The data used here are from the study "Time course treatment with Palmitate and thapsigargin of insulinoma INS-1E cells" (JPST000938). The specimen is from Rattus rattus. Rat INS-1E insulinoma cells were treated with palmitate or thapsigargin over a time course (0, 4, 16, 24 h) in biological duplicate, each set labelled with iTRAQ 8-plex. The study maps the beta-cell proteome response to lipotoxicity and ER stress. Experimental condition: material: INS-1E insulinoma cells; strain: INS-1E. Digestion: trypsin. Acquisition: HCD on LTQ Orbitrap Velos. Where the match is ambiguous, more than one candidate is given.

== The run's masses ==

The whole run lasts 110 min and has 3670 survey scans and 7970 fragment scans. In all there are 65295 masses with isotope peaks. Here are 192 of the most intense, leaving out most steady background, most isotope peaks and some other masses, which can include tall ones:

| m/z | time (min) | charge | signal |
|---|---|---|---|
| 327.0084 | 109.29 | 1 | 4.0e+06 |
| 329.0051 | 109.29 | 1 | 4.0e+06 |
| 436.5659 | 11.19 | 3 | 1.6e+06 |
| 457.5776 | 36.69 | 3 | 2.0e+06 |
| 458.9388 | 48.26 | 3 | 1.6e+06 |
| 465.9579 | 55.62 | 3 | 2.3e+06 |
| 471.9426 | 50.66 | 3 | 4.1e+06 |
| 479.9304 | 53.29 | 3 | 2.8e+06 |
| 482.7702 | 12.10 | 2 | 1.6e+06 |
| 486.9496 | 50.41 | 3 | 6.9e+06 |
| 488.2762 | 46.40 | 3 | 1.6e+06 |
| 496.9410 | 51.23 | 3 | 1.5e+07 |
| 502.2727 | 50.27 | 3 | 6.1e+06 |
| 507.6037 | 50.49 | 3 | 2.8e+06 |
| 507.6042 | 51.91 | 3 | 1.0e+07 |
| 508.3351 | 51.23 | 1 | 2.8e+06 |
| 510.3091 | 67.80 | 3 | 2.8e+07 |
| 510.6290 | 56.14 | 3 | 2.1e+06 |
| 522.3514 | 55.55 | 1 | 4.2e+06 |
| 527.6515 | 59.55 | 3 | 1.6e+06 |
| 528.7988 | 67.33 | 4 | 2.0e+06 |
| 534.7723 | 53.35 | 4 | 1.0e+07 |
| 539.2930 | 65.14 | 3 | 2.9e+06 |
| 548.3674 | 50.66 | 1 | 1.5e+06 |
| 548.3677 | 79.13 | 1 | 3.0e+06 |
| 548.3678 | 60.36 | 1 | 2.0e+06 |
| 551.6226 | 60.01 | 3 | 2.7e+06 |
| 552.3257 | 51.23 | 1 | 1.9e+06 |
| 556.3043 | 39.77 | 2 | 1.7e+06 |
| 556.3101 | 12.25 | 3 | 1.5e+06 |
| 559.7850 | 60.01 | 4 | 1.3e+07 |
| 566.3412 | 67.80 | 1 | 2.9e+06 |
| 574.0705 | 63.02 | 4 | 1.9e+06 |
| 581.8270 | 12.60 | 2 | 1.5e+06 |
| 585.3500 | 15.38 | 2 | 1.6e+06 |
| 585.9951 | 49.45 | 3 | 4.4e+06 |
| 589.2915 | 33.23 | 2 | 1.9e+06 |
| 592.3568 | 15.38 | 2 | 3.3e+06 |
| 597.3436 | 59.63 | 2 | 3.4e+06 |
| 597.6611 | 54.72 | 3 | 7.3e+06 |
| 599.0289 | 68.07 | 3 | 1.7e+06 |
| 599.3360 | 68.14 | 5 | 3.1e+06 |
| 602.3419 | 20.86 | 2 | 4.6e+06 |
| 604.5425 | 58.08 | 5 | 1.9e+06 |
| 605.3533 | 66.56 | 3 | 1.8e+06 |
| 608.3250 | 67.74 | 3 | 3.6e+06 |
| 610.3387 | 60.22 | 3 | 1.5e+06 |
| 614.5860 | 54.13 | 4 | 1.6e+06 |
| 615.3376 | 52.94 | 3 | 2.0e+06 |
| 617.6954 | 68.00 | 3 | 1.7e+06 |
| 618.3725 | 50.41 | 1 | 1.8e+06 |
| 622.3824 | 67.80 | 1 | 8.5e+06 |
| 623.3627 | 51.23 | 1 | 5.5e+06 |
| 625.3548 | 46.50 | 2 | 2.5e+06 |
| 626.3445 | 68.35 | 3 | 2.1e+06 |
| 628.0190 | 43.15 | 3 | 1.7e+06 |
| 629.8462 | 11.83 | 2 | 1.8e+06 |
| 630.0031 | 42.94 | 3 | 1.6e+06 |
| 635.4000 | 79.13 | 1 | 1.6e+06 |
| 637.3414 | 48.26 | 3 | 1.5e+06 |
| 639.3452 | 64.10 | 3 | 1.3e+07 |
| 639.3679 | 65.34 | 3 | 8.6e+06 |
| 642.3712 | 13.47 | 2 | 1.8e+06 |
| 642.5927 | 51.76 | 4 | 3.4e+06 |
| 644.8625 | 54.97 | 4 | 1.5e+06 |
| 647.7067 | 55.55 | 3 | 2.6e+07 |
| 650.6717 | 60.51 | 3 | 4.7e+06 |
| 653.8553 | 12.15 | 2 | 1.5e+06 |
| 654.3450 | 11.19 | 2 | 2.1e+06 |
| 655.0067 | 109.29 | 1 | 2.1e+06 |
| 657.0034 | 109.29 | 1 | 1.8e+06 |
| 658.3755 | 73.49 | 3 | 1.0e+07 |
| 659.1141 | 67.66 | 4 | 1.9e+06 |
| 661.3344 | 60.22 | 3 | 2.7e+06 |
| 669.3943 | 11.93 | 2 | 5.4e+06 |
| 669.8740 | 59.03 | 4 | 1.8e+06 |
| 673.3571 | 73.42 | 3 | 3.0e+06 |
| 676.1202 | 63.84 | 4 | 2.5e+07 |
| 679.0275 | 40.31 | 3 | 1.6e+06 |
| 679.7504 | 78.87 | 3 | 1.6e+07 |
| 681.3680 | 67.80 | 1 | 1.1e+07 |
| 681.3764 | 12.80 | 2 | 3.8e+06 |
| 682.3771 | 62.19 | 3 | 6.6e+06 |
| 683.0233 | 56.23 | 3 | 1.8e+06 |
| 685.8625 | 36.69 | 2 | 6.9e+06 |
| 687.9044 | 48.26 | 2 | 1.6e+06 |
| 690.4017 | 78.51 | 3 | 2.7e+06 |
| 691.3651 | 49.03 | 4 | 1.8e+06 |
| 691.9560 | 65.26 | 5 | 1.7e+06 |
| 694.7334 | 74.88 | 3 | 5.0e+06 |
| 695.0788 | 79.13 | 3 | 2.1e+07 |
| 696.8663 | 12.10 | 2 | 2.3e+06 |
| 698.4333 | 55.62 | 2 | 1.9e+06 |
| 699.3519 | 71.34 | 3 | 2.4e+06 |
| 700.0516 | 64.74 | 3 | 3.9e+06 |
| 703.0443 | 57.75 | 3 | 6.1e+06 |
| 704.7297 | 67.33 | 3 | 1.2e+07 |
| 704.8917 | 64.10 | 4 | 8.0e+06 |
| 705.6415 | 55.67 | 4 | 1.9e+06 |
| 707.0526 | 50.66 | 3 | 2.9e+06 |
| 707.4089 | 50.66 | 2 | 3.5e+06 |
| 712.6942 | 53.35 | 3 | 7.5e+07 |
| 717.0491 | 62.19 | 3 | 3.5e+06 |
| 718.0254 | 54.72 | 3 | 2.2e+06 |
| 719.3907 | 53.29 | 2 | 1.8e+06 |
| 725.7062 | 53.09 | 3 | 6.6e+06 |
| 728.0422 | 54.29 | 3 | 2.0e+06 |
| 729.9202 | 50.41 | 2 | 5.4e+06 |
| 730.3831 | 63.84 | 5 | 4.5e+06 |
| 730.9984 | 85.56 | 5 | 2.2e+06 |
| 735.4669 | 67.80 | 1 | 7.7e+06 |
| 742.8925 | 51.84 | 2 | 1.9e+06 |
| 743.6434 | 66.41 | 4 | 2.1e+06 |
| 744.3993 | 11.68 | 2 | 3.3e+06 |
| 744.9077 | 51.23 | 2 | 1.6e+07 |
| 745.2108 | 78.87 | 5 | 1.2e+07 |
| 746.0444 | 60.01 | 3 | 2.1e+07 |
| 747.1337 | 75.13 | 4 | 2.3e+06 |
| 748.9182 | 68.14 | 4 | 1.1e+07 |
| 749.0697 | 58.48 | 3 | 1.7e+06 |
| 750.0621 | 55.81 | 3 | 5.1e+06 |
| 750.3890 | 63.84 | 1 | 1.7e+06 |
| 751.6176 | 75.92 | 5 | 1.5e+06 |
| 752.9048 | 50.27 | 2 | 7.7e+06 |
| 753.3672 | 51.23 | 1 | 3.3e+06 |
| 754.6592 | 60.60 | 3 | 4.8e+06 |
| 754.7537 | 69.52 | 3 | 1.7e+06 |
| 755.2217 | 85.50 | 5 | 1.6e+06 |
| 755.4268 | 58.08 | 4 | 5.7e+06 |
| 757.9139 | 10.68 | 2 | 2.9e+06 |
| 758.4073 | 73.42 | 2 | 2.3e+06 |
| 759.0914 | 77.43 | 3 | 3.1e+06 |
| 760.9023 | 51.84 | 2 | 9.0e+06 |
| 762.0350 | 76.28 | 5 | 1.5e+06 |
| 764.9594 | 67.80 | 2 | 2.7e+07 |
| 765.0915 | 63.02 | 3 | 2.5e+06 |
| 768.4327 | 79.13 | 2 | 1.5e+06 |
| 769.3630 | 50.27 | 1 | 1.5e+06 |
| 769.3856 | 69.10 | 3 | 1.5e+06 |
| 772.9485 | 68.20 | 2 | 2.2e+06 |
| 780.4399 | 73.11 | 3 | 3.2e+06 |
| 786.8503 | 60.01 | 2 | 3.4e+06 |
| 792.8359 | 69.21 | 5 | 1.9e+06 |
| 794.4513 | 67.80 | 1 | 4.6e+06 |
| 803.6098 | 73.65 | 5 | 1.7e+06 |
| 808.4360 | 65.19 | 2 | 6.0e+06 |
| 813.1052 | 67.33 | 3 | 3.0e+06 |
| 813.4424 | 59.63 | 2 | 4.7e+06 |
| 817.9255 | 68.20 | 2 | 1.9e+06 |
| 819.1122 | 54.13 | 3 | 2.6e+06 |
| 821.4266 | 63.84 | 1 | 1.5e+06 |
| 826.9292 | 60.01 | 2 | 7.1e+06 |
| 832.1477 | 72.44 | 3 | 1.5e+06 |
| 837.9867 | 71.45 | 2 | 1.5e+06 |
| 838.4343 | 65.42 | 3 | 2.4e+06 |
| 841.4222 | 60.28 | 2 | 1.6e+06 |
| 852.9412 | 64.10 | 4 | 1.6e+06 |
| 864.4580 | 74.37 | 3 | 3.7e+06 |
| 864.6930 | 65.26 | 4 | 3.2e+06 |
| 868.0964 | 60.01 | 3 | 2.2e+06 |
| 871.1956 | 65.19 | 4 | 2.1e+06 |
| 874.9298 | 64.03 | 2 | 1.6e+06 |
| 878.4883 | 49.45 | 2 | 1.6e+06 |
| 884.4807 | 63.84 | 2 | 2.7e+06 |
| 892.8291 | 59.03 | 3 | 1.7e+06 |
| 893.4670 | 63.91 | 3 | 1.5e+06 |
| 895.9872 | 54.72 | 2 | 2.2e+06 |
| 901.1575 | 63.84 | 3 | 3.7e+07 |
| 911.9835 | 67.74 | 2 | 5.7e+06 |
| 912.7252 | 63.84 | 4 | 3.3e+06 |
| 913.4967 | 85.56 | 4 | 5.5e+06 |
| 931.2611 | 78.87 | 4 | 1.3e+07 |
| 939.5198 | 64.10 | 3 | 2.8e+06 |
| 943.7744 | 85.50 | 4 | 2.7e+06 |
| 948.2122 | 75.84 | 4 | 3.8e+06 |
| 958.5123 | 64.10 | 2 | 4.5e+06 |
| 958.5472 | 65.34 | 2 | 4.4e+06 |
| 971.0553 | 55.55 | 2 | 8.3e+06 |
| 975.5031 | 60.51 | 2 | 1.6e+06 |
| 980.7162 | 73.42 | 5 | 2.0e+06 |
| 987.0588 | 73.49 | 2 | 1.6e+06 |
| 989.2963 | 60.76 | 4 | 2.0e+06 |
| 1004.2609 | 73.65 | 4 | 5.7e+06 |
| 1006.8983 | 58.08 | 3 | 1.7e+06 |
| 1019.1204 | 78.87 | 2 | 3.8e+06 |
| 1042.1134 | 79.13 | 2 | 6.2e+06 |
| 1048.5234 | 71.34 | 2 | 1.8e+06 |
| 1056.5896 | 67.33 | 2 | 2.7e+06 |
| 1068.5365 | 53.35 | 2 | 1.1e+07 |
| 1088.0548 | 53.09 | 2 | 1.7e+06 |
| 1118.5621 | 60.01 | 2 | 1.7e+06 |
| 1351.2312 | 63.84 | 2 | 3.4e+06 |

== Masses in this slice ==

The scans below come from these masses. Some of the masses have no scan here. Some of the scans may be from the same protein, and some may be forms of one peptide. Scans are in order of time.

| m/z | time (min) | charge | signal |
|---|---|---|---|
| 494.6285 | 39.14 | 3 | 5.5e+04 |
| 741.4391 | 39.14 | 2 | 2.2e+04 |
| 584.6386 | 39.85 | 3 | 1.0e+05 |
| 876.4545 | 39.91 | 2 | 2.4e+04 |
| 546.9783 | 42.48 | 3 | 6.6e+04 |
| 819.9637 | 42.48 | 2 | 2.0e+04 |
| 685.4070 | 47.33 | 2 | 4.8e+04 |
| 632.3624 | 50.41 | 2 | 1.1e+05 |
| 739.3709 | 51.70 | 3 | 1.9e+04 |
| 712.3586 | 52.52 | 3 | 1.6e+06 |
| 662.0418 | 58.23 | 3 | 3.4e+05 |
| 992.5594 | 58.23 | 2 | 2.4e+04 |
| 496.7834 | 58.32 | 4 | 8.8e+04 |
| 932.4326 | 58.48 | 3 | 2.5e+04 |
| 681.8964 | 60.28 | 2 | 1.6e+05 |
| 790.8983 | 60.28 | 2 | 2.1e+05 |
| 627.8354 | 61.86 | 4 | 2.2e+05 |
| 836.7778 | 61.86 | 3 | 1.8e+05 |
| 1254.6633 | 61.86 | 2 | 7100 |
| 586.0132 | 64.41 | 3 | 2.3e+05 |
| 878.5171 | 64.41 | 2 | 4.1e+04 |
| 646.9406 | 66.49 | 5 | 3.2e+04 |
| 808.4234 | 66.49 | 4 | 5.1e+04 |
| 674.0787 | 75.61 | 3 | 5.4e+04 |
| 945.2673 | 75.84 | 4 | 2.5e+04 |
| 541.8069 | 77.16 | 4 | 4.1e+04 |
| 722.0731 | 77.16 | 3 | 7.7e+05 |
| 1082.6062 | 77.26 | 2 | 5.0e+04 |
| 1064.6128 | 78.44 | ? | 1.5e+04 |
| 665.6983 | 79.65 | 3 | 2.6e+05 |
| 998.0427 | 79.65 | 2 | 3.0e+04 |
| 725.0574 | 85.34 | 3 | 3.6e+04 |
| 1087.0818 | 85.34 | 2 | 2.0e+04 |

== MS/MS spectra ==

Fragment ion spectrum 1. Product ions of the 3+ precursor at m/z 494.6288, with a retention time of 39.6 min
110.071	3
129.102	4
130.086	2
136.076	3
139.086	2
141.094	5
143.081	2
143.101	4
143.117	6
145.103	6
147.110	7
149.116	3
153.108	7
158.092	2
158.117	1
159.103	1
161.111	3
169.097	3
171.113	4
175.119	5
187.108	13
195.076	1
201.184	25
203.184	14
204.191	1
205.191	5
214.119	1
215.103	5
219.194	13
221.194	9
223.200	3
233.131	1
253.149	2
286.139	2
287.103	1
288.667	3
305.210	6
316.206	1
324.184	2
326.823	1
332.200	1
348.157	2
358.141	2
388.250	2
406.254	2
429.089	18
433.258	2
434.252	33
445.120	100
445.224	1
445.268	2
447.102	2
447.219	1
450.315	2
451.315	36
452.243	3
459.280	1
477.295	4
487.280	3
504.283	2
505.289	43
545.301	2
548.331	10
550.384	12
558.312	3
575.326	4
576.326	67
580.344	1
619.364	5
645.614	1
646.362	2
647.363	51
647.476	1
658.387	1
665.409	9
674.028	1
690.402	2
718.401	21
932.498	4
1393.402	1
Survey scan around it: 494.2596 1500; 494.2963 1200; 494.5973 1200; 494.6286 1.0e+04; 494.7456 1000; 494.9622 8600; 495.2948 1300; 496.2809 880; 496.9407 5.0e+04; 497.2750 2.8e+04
Candidate peptides:
  [iTRAQ8plex]-EAAAAVDVK[iTRAQ8plex] (99%)
Source protein: Disco-interacting protein 2 homolog B (Dip2b, A0ABK0M0J6, Rattus norvegicus)
Matched peaks:
576.326 b3
647.363 b4
505.289 b2
451.315 y1
434.252 b1
718.401 b5
187.108 internal-VD-28
550.384 y2
548.331 a3
665.409 y3
305.210 tag ion
143.117 internal-AV-28
215.103 internal-VD
619.364 a4
477.295 a2
932.498 b7
171.113 internal-AV
558.312 b3-18
487.280 b2-18
286.139 internal-AVD
406.254 a1
143.081 internal-AA
445.268 y6-17^2
690.402 a5
214.119 internal-AAA

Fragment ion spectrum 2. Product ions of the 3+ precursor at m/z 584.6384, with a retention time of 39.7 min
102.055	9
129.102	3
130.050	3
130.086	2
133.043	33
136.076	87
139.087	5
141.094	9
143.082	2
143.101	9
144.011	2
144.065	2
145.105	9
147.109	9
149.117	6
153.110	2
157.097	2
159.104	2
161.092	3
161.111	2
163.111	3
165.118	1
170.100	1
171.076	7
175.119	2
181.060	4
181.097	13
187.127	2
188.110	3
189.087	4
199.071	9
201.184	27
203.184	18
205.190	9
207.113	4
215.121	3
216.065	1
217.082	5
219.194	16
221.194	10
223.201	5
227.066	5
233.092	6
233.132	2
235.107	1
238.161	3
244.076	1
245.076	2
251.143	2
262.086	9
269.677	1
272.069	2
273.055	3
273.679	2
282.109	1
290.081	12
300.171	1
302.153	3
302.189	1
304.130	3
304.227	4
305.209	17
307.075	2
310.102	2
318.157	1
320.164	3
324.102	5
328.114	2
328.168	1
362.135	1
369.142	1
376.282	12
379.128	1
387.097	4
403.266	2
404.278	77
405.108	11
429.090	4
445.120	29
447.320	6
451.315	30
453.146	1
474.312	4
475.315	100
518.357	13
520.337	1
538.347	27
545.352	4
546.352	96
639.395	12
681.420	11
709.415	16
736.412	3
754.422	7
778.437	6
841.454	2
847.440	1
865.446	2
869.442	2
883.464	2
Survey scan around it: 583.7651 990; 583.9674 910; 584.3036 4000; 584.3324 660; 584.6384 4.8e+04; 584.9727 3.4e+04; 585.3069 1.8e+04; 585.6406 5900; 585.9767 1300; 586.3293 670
Candidate peptides:
  [iTRAQ8plex]-VAAYC[Carbamidomethyl]EDTSK[iTRAQ8plex] (99%)
Source protein: All-trans retinoic acid-induced differentiation factor (Atraid, A0ABK0LIT8, Rattus norvegicus)
Matched peaks:
475.315 b2
546.352 b3
136.076 immonium Y
404.278 b1
133.043 immonium C(cam)
451.315 y1
538.347 y2
305.209 tag ion
709.415 b4
518.357 a3
290.081 internal-C[Carbamidomethyl]E
376.282 a1
639.395 y3
681.420 a4
405.108 internal-C[Carbamidomethyl]ED
199.071 internal-DT-18
262.086 internal-C[Carbamidomethyl]E-28
102.055 immonium E
171.076 internal-TS-18
754.422 y4
447.320 a2
227.066 internal-ED-18
217.082 internal-DT
324.102 internal-YC[Carbamidomethyl]
207.113 internal-AY-28
189.087 internal-TS
387.097 internal-C[Carbamidomethyl]ED-18
736.412 y4-18
161.092 internal-TS-28
143.082 internal-AA
869.442 b5
883.464 y5
865.446 y5-18
841.454 a5
272.069 internal-C[Carbamidomethyl]E-18
245.076 internal-ED
235.107 internal-AY
269.677 y2^2
520.337 y2-18
453.146 internal-YC[Carbamidomethyl]E

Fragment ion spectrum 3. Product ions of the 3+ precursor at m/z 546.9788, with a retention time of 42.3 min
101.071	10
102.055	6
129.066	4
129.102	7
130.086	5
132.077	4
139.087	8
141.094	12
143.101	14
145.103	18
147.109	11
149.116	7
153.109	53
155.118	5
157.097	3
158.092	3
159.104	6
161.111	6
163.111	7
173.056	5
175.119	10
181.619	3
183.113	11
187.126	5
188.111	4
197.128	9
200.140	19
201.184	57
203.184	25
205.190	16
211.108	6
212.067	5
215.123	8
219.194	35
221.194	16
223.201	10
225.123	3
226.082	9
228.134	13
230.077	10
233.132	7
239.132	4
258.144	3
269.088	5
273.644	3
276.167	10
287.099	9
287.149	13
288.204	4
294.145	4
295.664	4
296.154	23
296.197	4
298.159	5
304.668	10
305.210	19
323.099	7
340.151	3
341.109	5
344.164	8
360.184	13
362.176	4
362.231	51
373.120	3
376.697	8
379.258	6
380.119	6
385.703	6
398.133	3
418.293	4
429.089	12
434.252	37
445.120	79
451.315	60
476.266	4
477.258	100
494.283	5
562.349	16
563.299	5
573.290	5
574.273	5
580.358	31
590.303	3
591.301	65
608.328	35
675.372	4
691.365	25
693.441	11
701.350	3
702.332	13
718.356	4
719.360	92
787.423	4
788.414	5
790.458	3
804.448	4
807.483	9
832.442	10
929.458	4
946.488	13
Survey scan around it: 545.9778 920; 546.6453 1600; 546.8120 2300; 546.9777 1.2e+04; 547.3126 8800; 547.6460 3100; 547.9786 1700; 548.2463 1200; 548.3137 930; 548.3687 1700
Candidate peptides:
  [iTRAQ8plex]-GDNQLNLEK[iTRAQ8plex] (99%)
Source protein: Isoleucine--tRNA ligase, cytoplasmic (Iars1, F1LS86, Rattus norvegicus)
Matched peaks:
477.258 b2
719.360 b4
591.301 b3
451.315 y1
362.231 b1
580.358 y2
691.365 a4
305.210 tag ion
562.349 y2-18
946.488 b6
702.332 b4-17
693.441 y3
101.071 immonium Q
832.442 b5
807.483 y4
102.055 immonium E
574.273 b3-17
573.290 b3-18
804.448 a5
929.458 b6-17
701.350 b4-18
790.458 y4-17

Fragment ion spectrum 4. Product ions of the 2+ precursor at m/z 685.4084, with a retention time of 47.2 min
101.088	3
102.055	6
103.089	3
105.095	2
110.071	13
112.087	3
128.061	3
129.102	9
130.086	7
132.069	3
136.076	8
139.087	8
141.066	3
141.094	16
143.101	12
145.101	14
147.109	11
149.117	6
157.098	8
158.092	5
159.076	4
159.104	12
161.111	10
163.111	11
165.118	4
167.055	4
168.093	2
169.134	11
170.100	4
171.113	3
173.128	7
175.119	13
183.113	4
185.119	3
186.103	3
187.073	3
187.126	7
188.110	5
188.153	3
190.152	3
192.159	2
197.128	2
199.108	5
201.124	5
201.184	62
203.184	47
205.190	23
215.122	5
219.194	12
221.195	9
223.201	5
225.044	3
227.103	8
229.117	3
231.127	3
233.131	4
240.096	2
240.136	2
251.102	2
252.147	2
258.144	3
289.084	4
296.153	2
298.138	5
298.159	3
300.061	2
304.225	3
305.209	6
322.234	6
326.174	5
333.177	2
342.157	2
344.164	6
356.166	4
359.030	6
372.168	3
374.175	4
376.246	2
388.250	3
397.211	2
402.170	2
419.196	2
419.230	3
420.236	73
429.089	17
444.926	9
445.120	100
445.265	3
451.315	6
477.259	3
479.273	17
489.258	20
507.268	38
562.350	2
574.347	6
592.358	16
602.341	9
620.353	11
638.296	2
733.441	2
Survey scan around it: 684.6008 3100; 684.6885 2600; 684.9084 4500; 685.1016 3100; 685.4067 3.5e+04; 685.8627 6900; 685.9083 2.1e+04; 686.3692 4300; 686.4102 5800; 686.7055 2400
Candidate peptides: unknown

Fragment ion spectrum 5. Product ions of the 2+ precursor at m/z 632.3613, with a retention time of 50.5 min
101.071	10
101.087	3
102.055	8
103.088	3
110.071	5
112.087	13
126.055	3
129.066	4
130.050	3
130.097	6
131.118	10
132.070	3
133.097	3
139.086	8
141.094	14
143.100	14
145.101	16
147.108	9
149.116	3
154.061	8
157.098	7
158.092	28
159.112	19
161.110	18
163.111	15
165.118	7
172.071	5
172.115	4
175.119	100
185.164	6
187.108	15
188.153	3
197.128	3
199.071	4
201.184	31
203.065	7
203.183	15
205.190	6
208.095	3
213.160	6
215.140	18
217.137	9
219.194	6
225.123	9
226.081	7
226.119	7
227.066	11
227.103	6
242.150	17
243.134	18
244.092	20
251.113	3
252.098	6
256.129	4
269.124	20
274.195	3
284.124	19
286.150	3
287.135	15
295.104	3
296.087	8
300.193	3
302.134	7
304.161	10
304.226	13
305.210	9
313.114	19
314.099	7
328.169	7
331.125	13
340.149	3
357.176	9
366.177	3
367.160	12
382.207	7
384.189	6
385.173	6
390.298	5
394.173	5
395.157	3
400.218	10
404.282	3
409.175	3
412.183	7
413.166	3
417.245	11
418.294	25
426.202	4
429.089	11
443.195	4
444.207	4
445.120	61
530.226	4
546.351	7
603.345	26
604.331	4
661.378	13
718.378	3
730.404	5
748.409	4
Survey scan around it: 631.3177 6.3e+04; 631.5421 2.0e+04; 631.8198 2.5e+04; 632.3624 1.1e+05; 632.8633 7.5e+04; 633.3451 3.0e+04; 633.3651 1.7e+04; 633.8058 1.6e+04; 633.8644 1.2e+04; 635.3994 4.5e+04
Candidate peptides:
  [iTRAQ8plex]-LQDSVLER (99%)
Source protein: Golgi phosphoprotein 3-like (Golph3l, Q66H74, Rattus norvegicus)
Matched peaks:
175.119 y1
158.092 y1-17
603.345 y5
418.294 b1
313.114 internal-QDS-18
284.124 internal-DSV-18
287.135 y2-17
112.087 immonium R-17
661.378 b3
331.125 internal-QDS
417.245 y3
400.218 y3-17
304.161 y2
101.071 immonium Q
305.210 tag ion
102.055 immonium E
546.351 b2
302.134 internal-DSV
730.404 b4-18
390.298 a1
748.409 b4
718.378 y6
300.193 internal-SVL
286.150 y2-18

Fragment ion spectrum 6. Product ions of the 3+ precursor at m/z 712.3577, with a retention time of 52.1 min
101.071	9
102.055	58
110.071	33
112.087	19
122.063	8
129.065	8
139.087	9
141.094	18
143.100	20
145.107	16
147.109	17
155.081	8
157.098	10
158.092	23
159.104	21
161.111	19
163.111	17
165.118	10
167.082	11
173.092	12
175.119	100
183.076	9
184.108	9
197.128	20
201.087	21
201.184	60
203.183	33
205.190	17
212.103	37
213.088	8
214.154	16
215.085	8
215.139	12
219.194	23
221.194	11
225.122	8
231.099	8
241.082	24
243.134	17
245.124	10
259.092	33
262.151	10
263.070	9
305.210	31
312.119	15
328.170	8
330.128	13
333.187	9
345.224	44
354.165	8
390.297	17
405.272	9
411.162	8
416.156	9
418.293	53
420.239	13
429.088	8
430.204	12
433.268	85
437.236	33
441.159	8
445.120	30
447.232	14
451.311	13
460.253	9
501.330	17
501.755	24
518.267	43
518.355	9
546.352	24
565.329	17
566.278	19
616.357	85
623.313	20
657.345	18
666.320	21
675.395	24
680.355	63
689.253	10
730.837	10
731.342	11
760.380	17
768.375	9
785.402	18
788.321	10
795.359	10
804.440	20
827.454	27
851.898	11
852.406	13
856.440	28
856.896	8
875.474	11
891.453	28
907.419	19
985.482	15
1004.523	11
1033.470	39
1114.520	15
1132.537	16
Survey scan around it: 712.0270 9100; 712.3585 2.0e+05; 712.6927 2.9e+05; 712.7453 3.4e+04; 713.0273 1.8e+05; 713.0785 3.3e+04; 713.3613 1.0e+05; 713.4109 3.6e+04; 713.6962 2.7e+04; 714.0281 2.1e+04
Candidate peptides:
  [iTRAQ8plex]-QLEEAEEEAQRANASR (99%)
Source protein: Myosin-9 (Myh9, Q62812, Rattus norvegicus)
Matched peaks:
175.119 y1
433.268 b1
102.055 immonium E
518.267 y5
437.236 y8^2
305.210 tag ion
856.440 y8-17
501.755 y9^2
675.395 b3
546.352 b2
158.092 y1-17
666.320 y12^2
804.440 b4
566.278 y10^2
112.087 immonium R-17
657.345 y6-17
785.402 y7-17
1114.520 y10-17
985.482 y9-17
312.119 internal-EEA-18
447.232 y4
330.128 internal-EEA
852.406 y15^2 M+1
430.204 y4-17
731.342 y13^2 M+1
851.898 y15^2
875.474 b5
1004.523 b6
245.124 y2-17
795.359 y14^2
262.151 y2
730.837 y13^2
333.187 y3
101.071 immonium Q
518.355 a2
405.272 a1

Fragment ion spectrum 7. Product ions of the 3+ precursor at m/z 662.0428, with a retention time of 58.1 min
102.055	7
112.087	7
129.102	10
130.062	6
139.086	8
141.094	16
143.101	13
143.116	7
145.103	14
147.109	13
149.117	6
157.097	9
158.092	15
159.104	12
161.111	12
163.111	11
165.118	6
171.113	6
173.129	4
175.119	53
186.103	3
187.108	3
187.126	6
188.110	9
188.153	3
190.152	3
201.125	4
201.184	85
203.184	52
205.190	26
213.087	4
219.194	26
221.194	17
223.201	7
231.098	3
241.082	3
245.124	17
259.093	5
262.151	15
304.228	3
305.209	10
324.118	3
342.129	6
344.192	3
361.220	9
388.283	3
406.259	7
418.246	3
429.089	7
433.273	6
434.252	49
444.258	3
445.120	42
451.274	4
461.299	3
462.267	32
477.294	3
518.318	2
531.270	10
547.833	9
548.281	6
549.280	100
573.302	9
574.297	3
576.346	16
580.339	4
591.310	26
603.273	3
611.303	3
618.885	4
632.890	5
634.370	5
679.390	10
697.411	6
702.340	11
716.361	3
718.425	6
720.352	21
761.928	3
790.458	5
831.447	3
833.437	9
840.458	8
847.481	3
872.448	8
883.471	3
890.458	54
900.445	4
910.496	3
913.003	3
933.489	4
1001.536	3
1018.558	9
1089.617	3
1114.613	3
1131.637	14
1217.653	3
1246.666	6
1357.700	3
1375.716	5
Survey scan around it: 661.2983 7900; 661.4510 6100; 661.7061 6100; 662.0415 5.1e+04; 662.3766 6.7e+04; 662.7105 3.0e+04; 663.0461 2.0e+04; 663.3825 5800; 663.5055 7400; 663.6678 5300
Candidate peptides:
  [iTRAQ8plex]-EDLK[iTRAQ8plex]GLEETVSR (99%)
Source protein: Kinesin heavy chain isoform 5C (Kif5c, P56536, Rattus norvegicus)
Matched peaks:
549.280 b2
890.458 y8
175.119 y1
434.252 b1
462.267 y4
591.310 y5
720.352 y6
245.124 y2-17
576.346 b5^2
158.092 y1-17
262.151 y2
702.340 y6-18
305.209 tag ion
531.270 b2-18
833.437 y7
547.833 b4^2
573.302 y5-18
361.220 y3
872.448 y8-18
143.116 internal-GL-28
112.087 immonium R-17
406.259 a1
102.055 immonium E
697.411 b7^2
171.113 internal-GL
718.425 y10^2
259.093 internal-EE
634.370 a3
632.890 b6^2
213.087 internal-ET-18
173.129 internal-TV-28
201.125 internal-TV
344.192 y3-17
241.082 internal-EE-18
574.297 y5-18 M+1
761.928 b8^2
187.108 internal-VS
231.098 internal-ET
444.258 y4-18

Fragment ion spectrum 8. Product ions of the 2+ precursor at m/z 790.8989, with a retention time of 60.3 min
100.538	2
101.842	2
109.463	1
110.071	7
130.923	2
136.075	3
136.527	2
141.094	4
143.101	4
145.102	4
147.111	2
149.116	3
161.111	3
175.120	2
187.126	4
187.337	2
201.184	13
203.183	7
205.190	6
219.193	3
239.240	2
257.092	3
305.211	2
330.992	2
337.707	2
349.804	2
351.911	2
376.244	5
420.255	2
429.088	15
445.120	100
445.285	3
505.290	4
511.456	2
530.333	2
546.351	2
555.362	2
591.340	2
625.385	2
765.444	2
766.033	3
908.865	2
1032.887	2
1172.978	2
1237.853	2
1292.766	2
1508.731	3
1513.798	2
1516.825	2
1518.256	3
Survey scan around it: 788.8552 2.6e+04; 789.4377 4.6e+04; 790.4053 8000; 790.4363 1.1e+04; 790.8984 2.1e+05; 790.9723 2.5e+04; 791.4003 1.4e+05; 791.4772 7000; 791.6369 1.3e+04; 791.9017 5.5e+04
Candidate peptides: no peptide assigned

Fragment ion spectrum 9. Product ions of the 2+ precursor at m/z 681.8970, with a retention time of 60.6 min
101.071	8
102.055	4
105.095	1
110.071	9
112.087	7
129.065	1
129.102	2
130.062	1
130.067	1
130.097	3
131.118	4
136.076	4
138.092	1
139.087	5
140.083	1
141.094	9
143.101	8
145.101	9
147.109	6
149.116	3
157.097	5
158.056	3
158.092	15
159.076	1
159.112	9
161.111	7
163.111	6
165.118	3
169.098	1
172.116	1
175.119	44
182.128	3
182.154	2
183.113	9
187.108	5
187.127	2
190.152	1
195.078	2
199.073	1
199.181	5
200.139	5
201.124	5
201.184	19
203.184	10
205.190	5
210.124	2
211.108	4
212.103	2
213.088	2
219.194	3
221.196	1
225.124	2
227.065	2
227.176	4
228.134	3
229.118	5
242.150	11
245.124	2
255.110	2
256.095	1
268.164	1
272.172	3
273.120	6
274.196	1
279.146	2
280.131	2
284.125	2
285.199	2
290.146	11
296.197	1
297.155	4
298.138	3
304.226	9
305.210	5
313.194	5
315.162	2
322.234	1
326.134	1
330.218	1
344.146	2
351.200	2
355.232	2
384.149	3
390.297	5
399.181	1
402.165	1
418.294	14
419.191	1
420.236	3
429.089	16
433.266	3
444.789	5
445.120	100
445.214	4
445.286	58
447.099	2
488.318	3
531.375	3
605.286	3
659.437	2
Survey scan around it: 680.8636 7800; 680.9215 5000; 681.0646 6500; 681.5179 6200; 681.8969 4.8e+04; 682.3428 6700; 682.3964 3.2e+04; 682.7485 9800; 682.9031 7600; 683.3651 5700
Candidate peptides:
  [iTRAQ8plex]-LLQVSVEDR (99%)
Source protein: Utrophin (Utrn, G3V7L1, Rattus norvegicus)
Matched peaks:
175.119 y1
158.092 y1-17
418.294 b1
290.146 y2
101.071 immonium Q
112.087 immonium R-17
273.120 y2-17
390.297 a1
305.210 tag ion
102.055 immonium E
531.375 b2
605.286 y5
659.437 b3
402.165 y3-17
419.191 y3

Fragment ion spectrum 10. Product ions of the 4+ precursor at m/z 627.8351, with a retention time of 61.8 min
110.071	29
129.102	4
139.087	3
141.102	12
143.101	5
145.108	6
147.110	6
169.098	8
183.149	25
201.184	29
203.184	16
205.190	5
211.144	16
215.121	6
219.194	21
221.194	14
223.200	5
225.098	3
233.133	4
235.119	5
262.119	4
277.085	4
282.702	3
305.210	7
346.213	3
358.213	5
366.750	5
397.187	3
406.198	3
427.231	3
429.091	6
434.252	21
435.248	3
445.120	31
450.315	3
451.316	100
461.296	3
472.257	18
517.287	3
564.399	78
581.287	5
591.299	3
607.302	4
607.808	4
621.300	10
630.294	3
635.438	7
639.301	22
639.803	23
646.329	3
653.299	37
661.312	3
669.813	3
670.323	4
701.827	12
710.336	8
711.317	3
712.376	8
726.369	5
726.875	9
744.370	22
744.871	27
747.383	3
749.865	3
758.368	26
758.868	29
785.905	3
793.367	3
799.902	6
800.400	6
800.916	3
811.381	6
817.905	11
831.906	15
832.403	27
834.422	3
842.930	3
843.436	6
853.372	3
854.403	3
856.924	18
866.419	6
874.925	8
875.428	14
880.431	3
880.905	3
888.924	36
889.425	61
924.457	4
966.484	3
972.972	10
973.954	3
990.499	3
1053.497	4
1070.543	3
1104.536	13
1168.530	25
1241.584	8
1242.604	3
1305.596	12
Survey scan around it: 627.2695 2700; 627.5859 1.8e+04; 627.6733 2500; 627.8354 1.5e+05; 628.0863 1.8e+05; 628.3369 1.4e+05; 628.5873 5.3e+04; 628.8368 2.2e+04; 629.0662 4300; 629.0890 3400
Candidate peptides:
  [iTRAQ8plex]-EM[Oxidation]ETLEDHPIFNPAIK[iTRAQ8plex] (99%)
Source protein: ATP-dependent RNA helicase DHX29 (Dhx29, D3ZHW0, Rattus norvegicus)
Matched peaks:
451.316 y1
564.399 y2
889.425 b12^2 M+1
653.299 b8^2
888.924 b12^2
758.868 b10^2 M+1
110.071 immonium H
832.403 b11^2 M+1
758.368 b10^2
1168.530 b7
434.252 b1
472.257 internal-PIFN
831.906 b11^2
1104.536 b7-64
701.827 b9^2
1305.596 b8
972.972 b14^2
710.336 b3
1241.584 b8-64
305.210 tag ion
635.438 y3
811.381 b4
581.287 b2
358.213 internal-PIF
366.750 y4^2
1053.497 b6
924.457 b5
793.367 b4-18
646.329 b3-64
1242.604 b8-64 M+1
517.287 b2-64
435.248 b1 M+1
282.702 y2^2
747.383 b4-64

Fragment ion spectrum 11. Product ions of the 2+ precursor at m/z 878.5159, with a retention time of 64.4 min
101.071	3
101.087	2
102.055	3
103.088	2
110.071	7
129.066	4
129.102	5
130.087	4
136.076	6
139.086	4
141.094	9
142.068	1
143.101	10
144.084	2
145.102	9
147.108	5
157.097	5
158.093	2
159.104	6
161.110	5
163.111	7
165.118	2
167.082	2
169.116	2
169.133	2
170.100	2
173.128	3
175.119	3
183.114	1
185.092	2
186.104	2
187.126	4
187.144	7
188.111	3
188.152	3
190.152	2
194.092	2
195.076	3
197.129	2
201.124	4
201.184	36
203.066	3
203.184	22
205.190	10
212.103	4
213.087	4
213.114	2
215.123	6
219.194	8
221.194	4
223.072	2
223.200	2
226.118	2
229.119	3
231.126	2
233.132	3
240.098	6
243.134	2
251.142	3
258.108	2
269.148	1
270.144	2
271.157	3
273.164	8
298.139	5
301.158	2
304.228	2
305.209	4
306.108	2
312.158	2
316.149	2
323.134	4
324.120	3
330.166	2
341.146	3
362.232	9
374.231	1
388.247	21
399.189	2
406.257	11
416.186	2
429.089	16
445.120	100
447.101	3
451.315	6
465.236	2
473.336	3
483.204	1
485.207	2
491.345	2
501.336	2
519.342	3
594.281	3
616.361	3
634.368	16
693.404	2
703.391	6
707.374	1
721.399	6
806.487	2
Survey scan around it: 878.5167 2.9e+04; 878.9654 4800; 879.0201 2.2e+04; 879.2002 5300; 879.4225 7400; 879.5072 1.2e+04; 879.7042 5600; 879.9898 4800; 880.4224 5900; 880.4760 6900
Candidate peptides:
  [iTRAQ8plex]-TLDSLEQTIK[iTRAQ8plex] (90%)
Source protein: Enhancer trap locus 4 (Etl4, A0A8I6GEH8, Rattus norvegicus)
Matched peaks:
634.368 b3
406.257 b1
721.399 b4
703.391 b4-18
451.315 y1
305.209 tag ion
101.071 immonium Q
616.361 b3-18
519.342 b2
102.055 immonium E
693.404 a4
501.336 b2-18
491.345 a2

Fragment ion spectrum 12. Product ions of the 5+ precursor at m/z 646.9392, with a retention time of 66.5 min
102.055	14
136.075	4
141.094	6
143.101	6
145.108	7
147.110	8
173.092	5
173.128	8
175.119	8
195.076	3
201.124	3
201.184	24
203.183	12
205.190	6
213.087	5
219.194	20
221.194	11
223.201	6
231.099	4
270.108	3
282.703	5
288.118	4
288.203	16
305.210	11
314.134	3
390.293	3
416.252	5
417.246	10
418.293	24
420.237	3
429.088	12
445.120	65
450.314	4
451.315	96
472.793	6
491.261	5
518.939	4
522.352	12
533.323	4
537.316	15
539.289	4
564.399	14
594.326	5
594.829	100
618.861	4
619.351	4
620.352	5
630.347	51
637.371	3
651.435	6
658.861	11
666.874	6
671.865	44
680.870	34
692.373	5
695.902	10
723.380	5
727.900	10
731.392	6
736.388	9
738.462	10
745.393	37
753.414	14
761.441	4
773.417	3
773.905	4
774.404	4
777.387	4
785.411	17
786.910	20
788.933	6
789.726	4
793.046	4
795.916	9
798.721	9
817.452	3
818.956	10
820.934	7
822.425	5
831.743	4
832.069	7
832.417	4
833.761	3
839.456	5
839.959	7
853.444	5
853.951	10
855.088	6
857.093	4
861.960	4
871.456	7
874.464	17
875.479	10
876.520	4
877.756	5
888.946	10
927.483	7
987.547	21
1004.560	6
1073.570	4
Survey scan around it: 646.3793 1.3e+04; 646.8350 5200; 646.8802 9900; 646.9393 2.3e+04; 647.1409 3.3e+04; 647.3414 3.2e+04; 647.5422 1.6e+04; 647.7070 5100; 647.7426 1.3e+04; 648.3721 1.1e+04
Candidate peptides:
  [iTRAQ8plex]-LQRELEDATETADAM[Oxidation]NREVSSLK[iTRAQ8plex] (99%)
Source protein: Myosin-9 (Myh9, Q62812, Rattus norvegicus)
Matched peaks:
594.829 b7^2
451.315 y1
630.347 b8^2
671.865 b9-18^2
745.393 b10^2
680.870 b9^2
418.293 b1
786.910 b11-18^2
785.411 y11^2
537.316 b6^2
102.055 immonium E
753.414 y11-64^2
564.399 y2
305.210 tag ion
888.946 b13^2
695.902 y10-64^2
738.462 y4
727.900 y10^2
795.916 b11^2
736.388 b10-18^2
798.721 b18^3
173.128 internal-SL-28
832.069 b19^3 M+1
871.456 y13^2
820.934 y12^2
839.959 y13-64^2 M+1
472.793 b5^2
788.933 y12-64^2
651.435 y3
839.456 y13-64^2
173.092 internal-AT
213.087 internal-TE-18
282.703 y2^2
416.252 b4^2
692.373 y9^2
822.425 b12-18^2
832.417 b19^3 M+2
618.861 y8^2
831.743 b19^3
288.118 internal-DAT
231.099 internal-TE
270.108 internal-DAT-18
201.124 internal-SL

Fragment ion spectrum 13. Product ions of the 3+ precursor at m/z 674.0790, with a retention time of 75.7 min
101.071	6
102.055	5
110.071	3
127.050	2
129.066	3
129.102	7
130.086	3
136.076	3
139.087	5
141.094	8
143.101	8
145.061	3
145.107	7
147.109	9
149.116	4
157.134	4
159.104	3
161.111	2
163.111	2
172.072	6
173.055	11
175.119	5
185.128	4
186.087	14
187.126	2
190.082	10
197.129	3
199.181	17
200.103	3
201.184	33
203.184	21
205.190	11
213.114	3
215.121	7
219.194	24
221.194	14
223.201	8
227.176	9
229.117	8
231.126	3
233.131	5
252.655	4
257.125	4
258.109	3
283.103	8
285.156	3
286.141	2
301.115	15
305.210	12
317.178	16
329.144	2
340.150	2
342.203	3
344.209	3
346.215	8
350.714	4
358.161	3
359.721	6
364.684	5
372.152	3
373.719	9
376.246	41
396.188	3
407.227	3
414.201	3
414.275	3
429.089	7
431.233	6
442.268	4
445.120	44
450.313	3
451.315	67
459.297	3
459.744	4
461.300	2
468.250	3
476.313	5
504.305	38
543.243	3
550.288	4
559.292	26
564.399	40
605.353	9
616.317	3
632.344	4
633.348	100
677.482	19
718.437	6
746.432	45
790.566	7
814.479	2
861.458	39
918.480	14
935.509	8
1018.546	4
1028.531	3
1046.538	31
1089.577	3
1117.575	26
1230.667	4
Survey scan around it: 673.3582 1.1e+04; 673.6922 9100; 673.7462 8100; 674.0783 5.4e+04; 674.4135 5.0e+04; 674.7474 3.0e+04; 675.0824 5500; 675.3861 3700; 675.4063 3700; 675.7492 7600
Candidate peptides:
  [iTRAQ8plex]-AQEIDGQALLLLK[iTRAQ8plex] (99%)
Source protein: Polyhomeotic homolog 3 (Phc3, A0A0G2K2B0, Rattus norvegicus)
Matched peaks:
633.348 b3
451.315 y1
746.432 b4
376.246 b1
564.399 y2
861.458 b5
504.305 b2
1046.538 b7
1117.575 b8
677.482 y3
199.181 internal-LL-28
301.115 internal-DGQ
918.480 b6
186.087 internal-GQ
305.210 tag ion
173.055 internal-DG
605.353 a3
227.176 internal-LL
229.117 internal-ID
790.566 y4
101.071 immonium Q
718.437 a4
102.055 immonium E
476.313 a2
257.125 internal-GQA
157.134 internal-AL-28
1018.546 a7
185.128 internal-AL
1230.667 b9
145.061 internal-DG-28
616.317 b3-17
1089.577 a8
358.161 internal-EID
200.103 internal-QA
372.152 internal-DGQA
414.201 internal-IDGQ
258.109 internal-QE
1028.531 b7-18
814.479 y12-17^2
340.150 internal-EID-18
286.141 internal-IDG

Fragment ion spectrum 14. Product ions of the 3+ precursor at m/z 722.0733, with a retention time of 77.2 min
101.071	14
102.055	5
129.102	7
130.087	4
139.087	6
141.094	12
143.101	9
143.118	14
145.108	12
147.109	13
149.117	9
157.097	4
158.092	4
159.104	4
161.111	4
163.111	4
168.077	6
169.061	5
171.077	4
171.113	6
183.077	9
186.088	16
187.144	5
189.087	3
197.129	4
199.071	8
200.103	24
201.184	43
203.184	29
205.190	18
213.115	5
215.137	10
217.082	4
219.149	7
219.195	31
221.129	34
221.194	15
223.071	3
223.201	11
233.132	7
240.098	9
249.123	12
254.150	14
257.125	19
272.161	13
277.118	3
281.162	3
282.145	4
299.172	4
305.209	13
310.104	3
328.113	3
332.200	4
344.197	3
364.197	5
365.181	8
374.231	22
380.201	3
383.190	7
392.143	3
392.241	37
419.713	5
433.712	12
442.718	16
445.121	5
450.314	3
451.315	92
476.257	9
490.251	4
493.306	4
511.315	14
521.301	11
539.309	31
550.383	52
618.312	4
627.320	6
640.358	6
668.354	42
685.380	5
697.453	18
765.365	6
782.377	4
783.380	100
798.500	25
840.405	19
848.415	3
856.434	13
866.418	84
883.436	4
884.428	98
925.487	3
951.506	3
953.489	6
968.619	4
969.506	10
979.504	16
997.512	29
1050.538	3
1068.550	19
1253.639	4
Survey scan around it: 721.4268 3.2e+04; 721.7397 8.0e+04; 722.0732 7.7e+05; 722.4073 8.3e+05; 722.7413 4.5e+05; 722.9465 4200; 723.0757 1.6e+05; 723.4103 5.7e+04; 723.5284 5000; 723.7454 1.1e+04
Candidate peptides:
  [iTRAQ8plex]-SFEDTIAQGITFVK[iTRAQ8plex] (99%)
Source protein: protein disulfide-isomerase (Txndc5, A0ABK0M279, Rattus norvegicus)
Matched peaks:
783.380 b4
884.428 b5
451.315 y1
866.418 b5-18
550.383 y2
668.354 b3
392.241 b1
221.129 internal-TF-28
539.309 b2
997.512 b6
798.500 y4
200.103 internal-AQ
257.125 internal-AQG
1068.550 b7
697.453 y3
979.504 b6-18
186.088 internal-QG
254.150 internal-GIT-18
101.071 immonium Q
143.118 internal-GI-28
511.315 a2
856.434 a5
272.161 internal-GIT
305.209 tag ion
249.123 internal-TF
521.301 b2-18
215.137 internal-TI
969.506 a6
199.071 internal-DT-18
765.365 b4-18
640.358 a3
171.113 internal-GI
102.055 immonium E
187.144 internal-TI-28
299.172 internal-QGI
217.082 internal-DT
1253.639 b9
158.092 internal-QG-28
197.129 internal-TI-18
392.143 internal-FED
189.087 internal-DT-28
277.118 internal-FE
1050.538 b7-18

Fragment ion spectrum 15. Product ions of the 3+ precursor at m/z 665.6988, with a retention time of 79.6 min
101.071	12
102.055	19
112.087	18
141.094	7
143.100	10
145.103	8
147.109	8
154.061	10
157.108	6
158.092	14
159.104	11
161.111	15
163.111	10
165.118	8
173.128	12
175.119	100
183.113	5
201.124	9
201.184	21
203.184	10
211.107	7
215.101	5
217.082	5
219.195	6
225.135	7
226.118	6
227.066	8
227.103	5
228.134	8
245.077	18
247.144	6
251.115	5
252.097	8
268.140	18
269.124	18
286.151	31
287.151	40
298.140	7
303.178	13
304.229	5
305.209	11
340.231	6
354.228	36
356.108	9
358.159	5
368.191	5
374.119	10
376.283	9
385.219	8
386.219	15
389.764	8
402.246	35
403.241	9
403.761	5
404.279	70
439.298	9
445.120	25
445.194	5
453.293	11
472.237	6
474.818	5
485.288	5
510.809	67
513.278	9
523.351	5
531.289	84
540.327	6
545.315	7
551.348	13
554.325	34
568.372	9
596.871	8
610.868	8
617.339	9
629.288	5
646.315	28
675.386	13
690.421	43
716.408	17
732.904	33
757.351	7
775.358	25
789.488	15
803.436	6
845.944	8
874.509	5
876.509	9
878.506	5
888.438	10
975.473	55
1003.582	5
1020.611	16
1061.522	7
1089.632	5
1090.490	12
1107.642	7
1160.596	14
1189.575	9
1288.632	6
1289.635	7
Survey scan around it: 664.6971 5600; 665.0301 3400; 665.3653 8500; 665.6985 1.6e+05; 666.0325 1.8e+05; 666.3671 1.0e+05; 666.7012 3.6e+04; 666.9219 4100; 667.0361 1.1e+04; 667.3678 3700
Candidate peptides:
  [iTRAQ8plex]-VFRVVDSIEDEVQR (99%)
Source protein: Phenylalanine--tRNA ligase alpha subunit (Farsa, Q505J8, Rattus norvegicus)
Matched peaks:
175.119 y1
531.289 y4
404.279 b1
510.809 b6^2
975.473 y8
690.421 b3-17
354.228 b3^2
402.246 y3
554.325 b7^2
732.904 b10^2
286.151 y2-17
646.315 y5
775.358 y6
102.055 immonium E
245.077 internal-ED
112.087 immonium R-17
1020.611 b6
789.488 b4-17
158.092 y1-17
551.348 b2
303.178 y2
675.386 b9^2
1090.490 y9
101.071 immonium Q
173.128 internal-SI-28
453.293 b5^2
305.209 tag ion
888.438 y7
374.119 internal-EDE
376.283 a1
1189.575 y10
513.278 y4-18
201.124 internal-SI
403.241 internal-FRV
356.108 internal-EDE-18
610.868 b8^2
385.219 y3-17
227.066 internal-ED-18
228.134 internal-VQ
545.315 b7-18^2
1107.642 b7
1289.635 y11 M+1
757.351 y6-18
1288.632 y11
157.108 y1-18
183.113 internal-SI-18
445.194 internal-DSIE
523.351 a2
1003.582 b6-17
217.082 internal-ED-28
1089.632 b7-18
403.761 b4^2
358.159 internal-IED
215.101 internal-VD
629.288 y5-17

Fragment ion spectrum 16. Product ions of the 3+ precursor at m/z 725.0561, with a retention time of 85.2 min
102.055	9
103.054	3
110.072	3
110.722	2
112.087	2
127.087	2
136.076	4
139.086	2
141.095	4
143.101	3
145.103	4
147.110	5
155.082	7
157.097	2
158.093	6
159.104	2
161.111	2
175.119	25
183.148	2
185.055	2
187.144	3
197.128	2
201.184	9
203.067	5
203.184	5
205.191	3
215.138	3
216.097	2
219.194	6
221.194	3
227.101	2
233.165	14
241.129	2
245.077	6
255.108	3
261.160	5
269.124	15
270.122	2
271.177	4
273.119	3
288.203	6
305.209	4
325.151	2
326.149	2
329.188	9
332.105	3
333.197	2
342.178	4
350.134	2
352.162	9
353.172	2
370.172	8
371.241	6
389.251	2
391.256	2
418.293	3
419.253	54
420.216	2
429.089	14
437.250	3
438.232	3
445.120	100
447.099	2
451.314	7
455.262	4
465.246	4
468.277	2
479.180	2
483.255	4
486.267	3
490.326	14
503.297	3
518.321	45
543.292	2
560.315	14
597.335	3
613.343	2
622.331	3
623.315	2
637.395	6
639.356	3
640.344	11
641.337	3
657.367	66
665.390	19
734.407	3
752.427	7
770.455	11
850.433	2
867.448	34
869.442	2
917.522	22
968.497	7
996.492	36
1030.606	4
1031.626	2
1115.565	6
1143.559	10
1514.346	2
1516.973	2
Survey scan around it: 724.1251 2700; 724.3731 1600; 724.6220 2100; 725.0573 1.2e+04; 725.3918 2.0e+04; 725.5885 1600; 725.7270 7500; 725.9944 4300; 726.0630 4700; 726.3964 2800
Candidate peptides:
  [iTRAQ8plex]-NVFSDEFIFLPGNTLR (99%)
Source protein: Dihydroxyacetone phosphate acyltransferase (Gnpat, Q9ES71, Rattus norvegicus)
Matched peaks:
657.367 y6
419.253 b1
518.321 b2
996.492 b6
867.448 b5
175.119 y1
917.522 y8
665.390 b3
269.124 internal-PGN
490.326 a2
560.315 y5
233.165 internal-FI-28
640.344 y6-17
770.455 y7
1143.559 b7
329.188 y6^2
102.055 immonium E
370.172 internal-PGNT
968.497 a6
752.427 b4
155.082 internal-PG
245.077 internal-DE
288.203 y2
371.241 y3-18
1115.565 a7
637.395 a3
158.093 y1-17
261.160 internal-FI
203.067 internal-SD
483.255 internal-PGNTL
305.209 tag ion
271.177 y2-17
1030.606 y9
503.297 y4
486.267 y4-17
639.356 y6-18
273.119 internal-GNT
215.138 internal-TL
734.407 b4-18
641.337 y6-17 M+1
187.144 internal-TL-28
332.105 internal-SDE
255.108 internal-GNT-18
1031.626 y9 M+1
389.251 y3
185.055 internal-SD-18
391.256 a1
850.433 b5-17
216.097 internal-NT
543.292 y5-17
479.180 internal-FSDE
127.087 internal-PG-28
350.134 internal-FSD
112.087 immonium R-17
869.442 y15-17^2
197.128 internal-TL-18

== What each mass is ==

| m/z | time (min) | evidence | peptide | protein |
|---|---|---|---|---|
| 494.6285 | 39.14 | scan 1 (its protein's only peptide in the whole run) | [iTRAQ8plex]-EAAAAVDVK[iTRAQ8plex] | Dip2b (rests on one peptide) |
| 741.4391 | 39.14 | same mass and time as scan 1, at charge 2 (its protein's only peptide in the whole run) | [iTRAQ8plex]-EAAAAVDVK[iTRAQ8plex] | Dip2b (rests on one peptide) |
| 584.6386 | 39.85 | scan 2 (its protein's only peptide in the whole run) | [iTRAQ8plex]-VAAYC[Carbamidomethyl]EDTSK[iTRAQ8plex] | Atraid (rests on one peptide) |
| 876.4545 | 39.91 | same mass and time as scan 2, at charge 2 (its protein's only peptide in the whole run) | [iTRAQ8plex]-VAAYC[Carbamidomethyl]EDTSK[iTRAQ8plex] | Atraid (rests on one peptide) |
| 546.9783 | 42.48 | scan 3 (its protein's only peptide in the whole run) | [iTRAQ8plex]-GDNQLNLEK[iTRAQ8plex] | Iars1 (rests on one peptide) |
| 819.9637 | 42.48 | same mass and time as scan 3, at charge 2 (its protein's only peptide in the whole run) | [iTRAQ8plex]-GDNQLNLEK[iTRAQ8plex] | Iars1 (rests on one peptide) |
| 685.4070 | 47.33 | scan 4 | unlabelled | - |
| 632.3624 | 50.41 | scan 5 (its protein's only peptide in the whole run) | [iTRAQ8plex]-LQDSVLER | Golph3l (rests on one peptide) |
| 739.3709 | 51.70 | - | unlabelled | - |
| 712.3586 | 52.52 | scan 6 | [iTRAQ8plex]-QLEEAEEEAQRANASR | Myh9 |
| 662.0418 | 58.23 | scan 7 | [iTRAQ8plex]-EDLK[iTRAQ8plex]GLEETVSR | Kif5c |
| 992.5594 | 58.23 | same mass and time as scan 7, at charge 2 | [iTRAQ8plex]-EDLK[iTRAQ8plex]GLEETVSR | Kif5c |
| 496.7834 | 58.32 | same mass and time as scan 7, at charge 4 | [iTRAQ8plex]-EDLK[iTRAQ8plex]GLEETVSR | Kif5c |
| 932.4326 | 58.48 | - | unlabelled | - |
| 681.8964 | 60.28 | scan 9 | [iTRAQ8plex]-LLQVSVEDR | Utrn |
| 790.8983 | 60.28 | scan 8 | unlabelled | - |
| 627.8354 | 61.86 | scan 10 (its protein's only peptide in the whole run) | [iTRAQ8plex]-EM[Oxidation]ETLEDHPIFNPAIK[iTRAQ8plex] | Dhx29 (rests on one peptide) |
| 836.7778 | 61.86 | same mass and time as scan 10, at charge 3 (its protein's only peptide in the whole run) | [iTRAQ8plex]-EM[Oxidation]ETLEDHPIFNPAIK[iTRAQ8plex] | Dhx29 (rests on one peptide) |
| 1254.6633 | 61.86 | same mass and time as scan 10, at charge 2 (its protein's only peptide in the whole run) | [iTRAQ8plex]-EM[Oxidation]ETLEDHPIFNPAIK[iTRAQ8plex] | Dhx29 (rests on one peptide) |
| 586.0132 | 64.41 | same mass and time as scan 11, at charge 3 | [iTRAQ8plex]-TLDSLEQTIK[iTRAQ8plex] | Etl4 |
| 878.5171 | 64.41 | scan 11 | [iTRAQ8plex]-TLDSLEQTIK[iTRAQ8plex] | Etl4 |
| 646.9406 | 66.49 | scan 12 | [iTRAQ8plex]-LQRELEDATETADAM[Oxidation]NREVSSLK[iTRAQ8plex] | Myh9 |
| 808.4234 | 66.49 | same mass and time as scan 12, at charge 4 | [iTRAQ8plex]-LQRELEDATETADAM[Oxidation]NREVSSLK[iTRAQ8plex] | Myh9 |
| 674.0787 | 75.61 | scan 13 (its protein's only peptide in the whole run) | [iTRAQ8plex]-AQEIDGQALLLLK[iTRAQ8plex] | Phc3 (rests on one peptide) |
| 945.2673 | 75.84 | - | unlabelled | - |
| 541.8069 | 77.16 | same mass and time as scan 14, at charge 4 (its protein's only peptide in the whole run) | [iTRAQ8plex]-SFEDTIAQGITFVK[iTRAQ8plex] | Txndc5 (rests on one peptide) |
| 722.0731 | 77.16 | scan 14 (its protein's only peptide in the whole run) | [iTRAQ8plex]-SFEDTIAQGITFVK[iTRAQ8plex] | Txndc5 (rests on one peptide) |
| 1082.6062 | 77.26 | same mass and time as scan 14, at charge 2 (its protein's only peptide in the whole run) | [iTRAQ8plex]-SFEDTIAQGITFVK[iTRAQ8plex] | Txndc5 (rests on one peptide) |
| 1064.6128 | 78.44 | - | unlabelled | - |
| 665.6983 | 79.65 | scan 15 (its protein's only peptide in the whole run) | [iTRAQ8plex]-VFRVVDSIEDEVQR | Farsa (rests on one peptide) |
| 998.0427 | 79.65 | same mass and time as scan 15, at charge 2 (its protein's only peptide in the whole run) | [iTRAQ8plex]-VFRVVDSIEDEVQR | Farsa (rests on one peptide) |
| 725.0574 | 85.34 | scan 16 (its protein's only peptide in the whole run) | [iTRAQ8plex]-NVFSDEFIFLPGNTLR | Gnpat (rests on one peptide) |
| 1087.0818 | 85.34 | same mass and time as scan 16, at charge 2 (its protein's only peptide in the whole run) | [iTRAQ8plex]-NVFSDEFIFLPGNTLR | Gnpat (rests on one peptide) |

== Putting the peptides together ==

- Scans 6 and 12: 2 peptides of Myosin-9 (Myh9, Q62812, Rattus norvegicus). These scans cover residues 1879-1894 and 1897-1919 of its 1961 residues.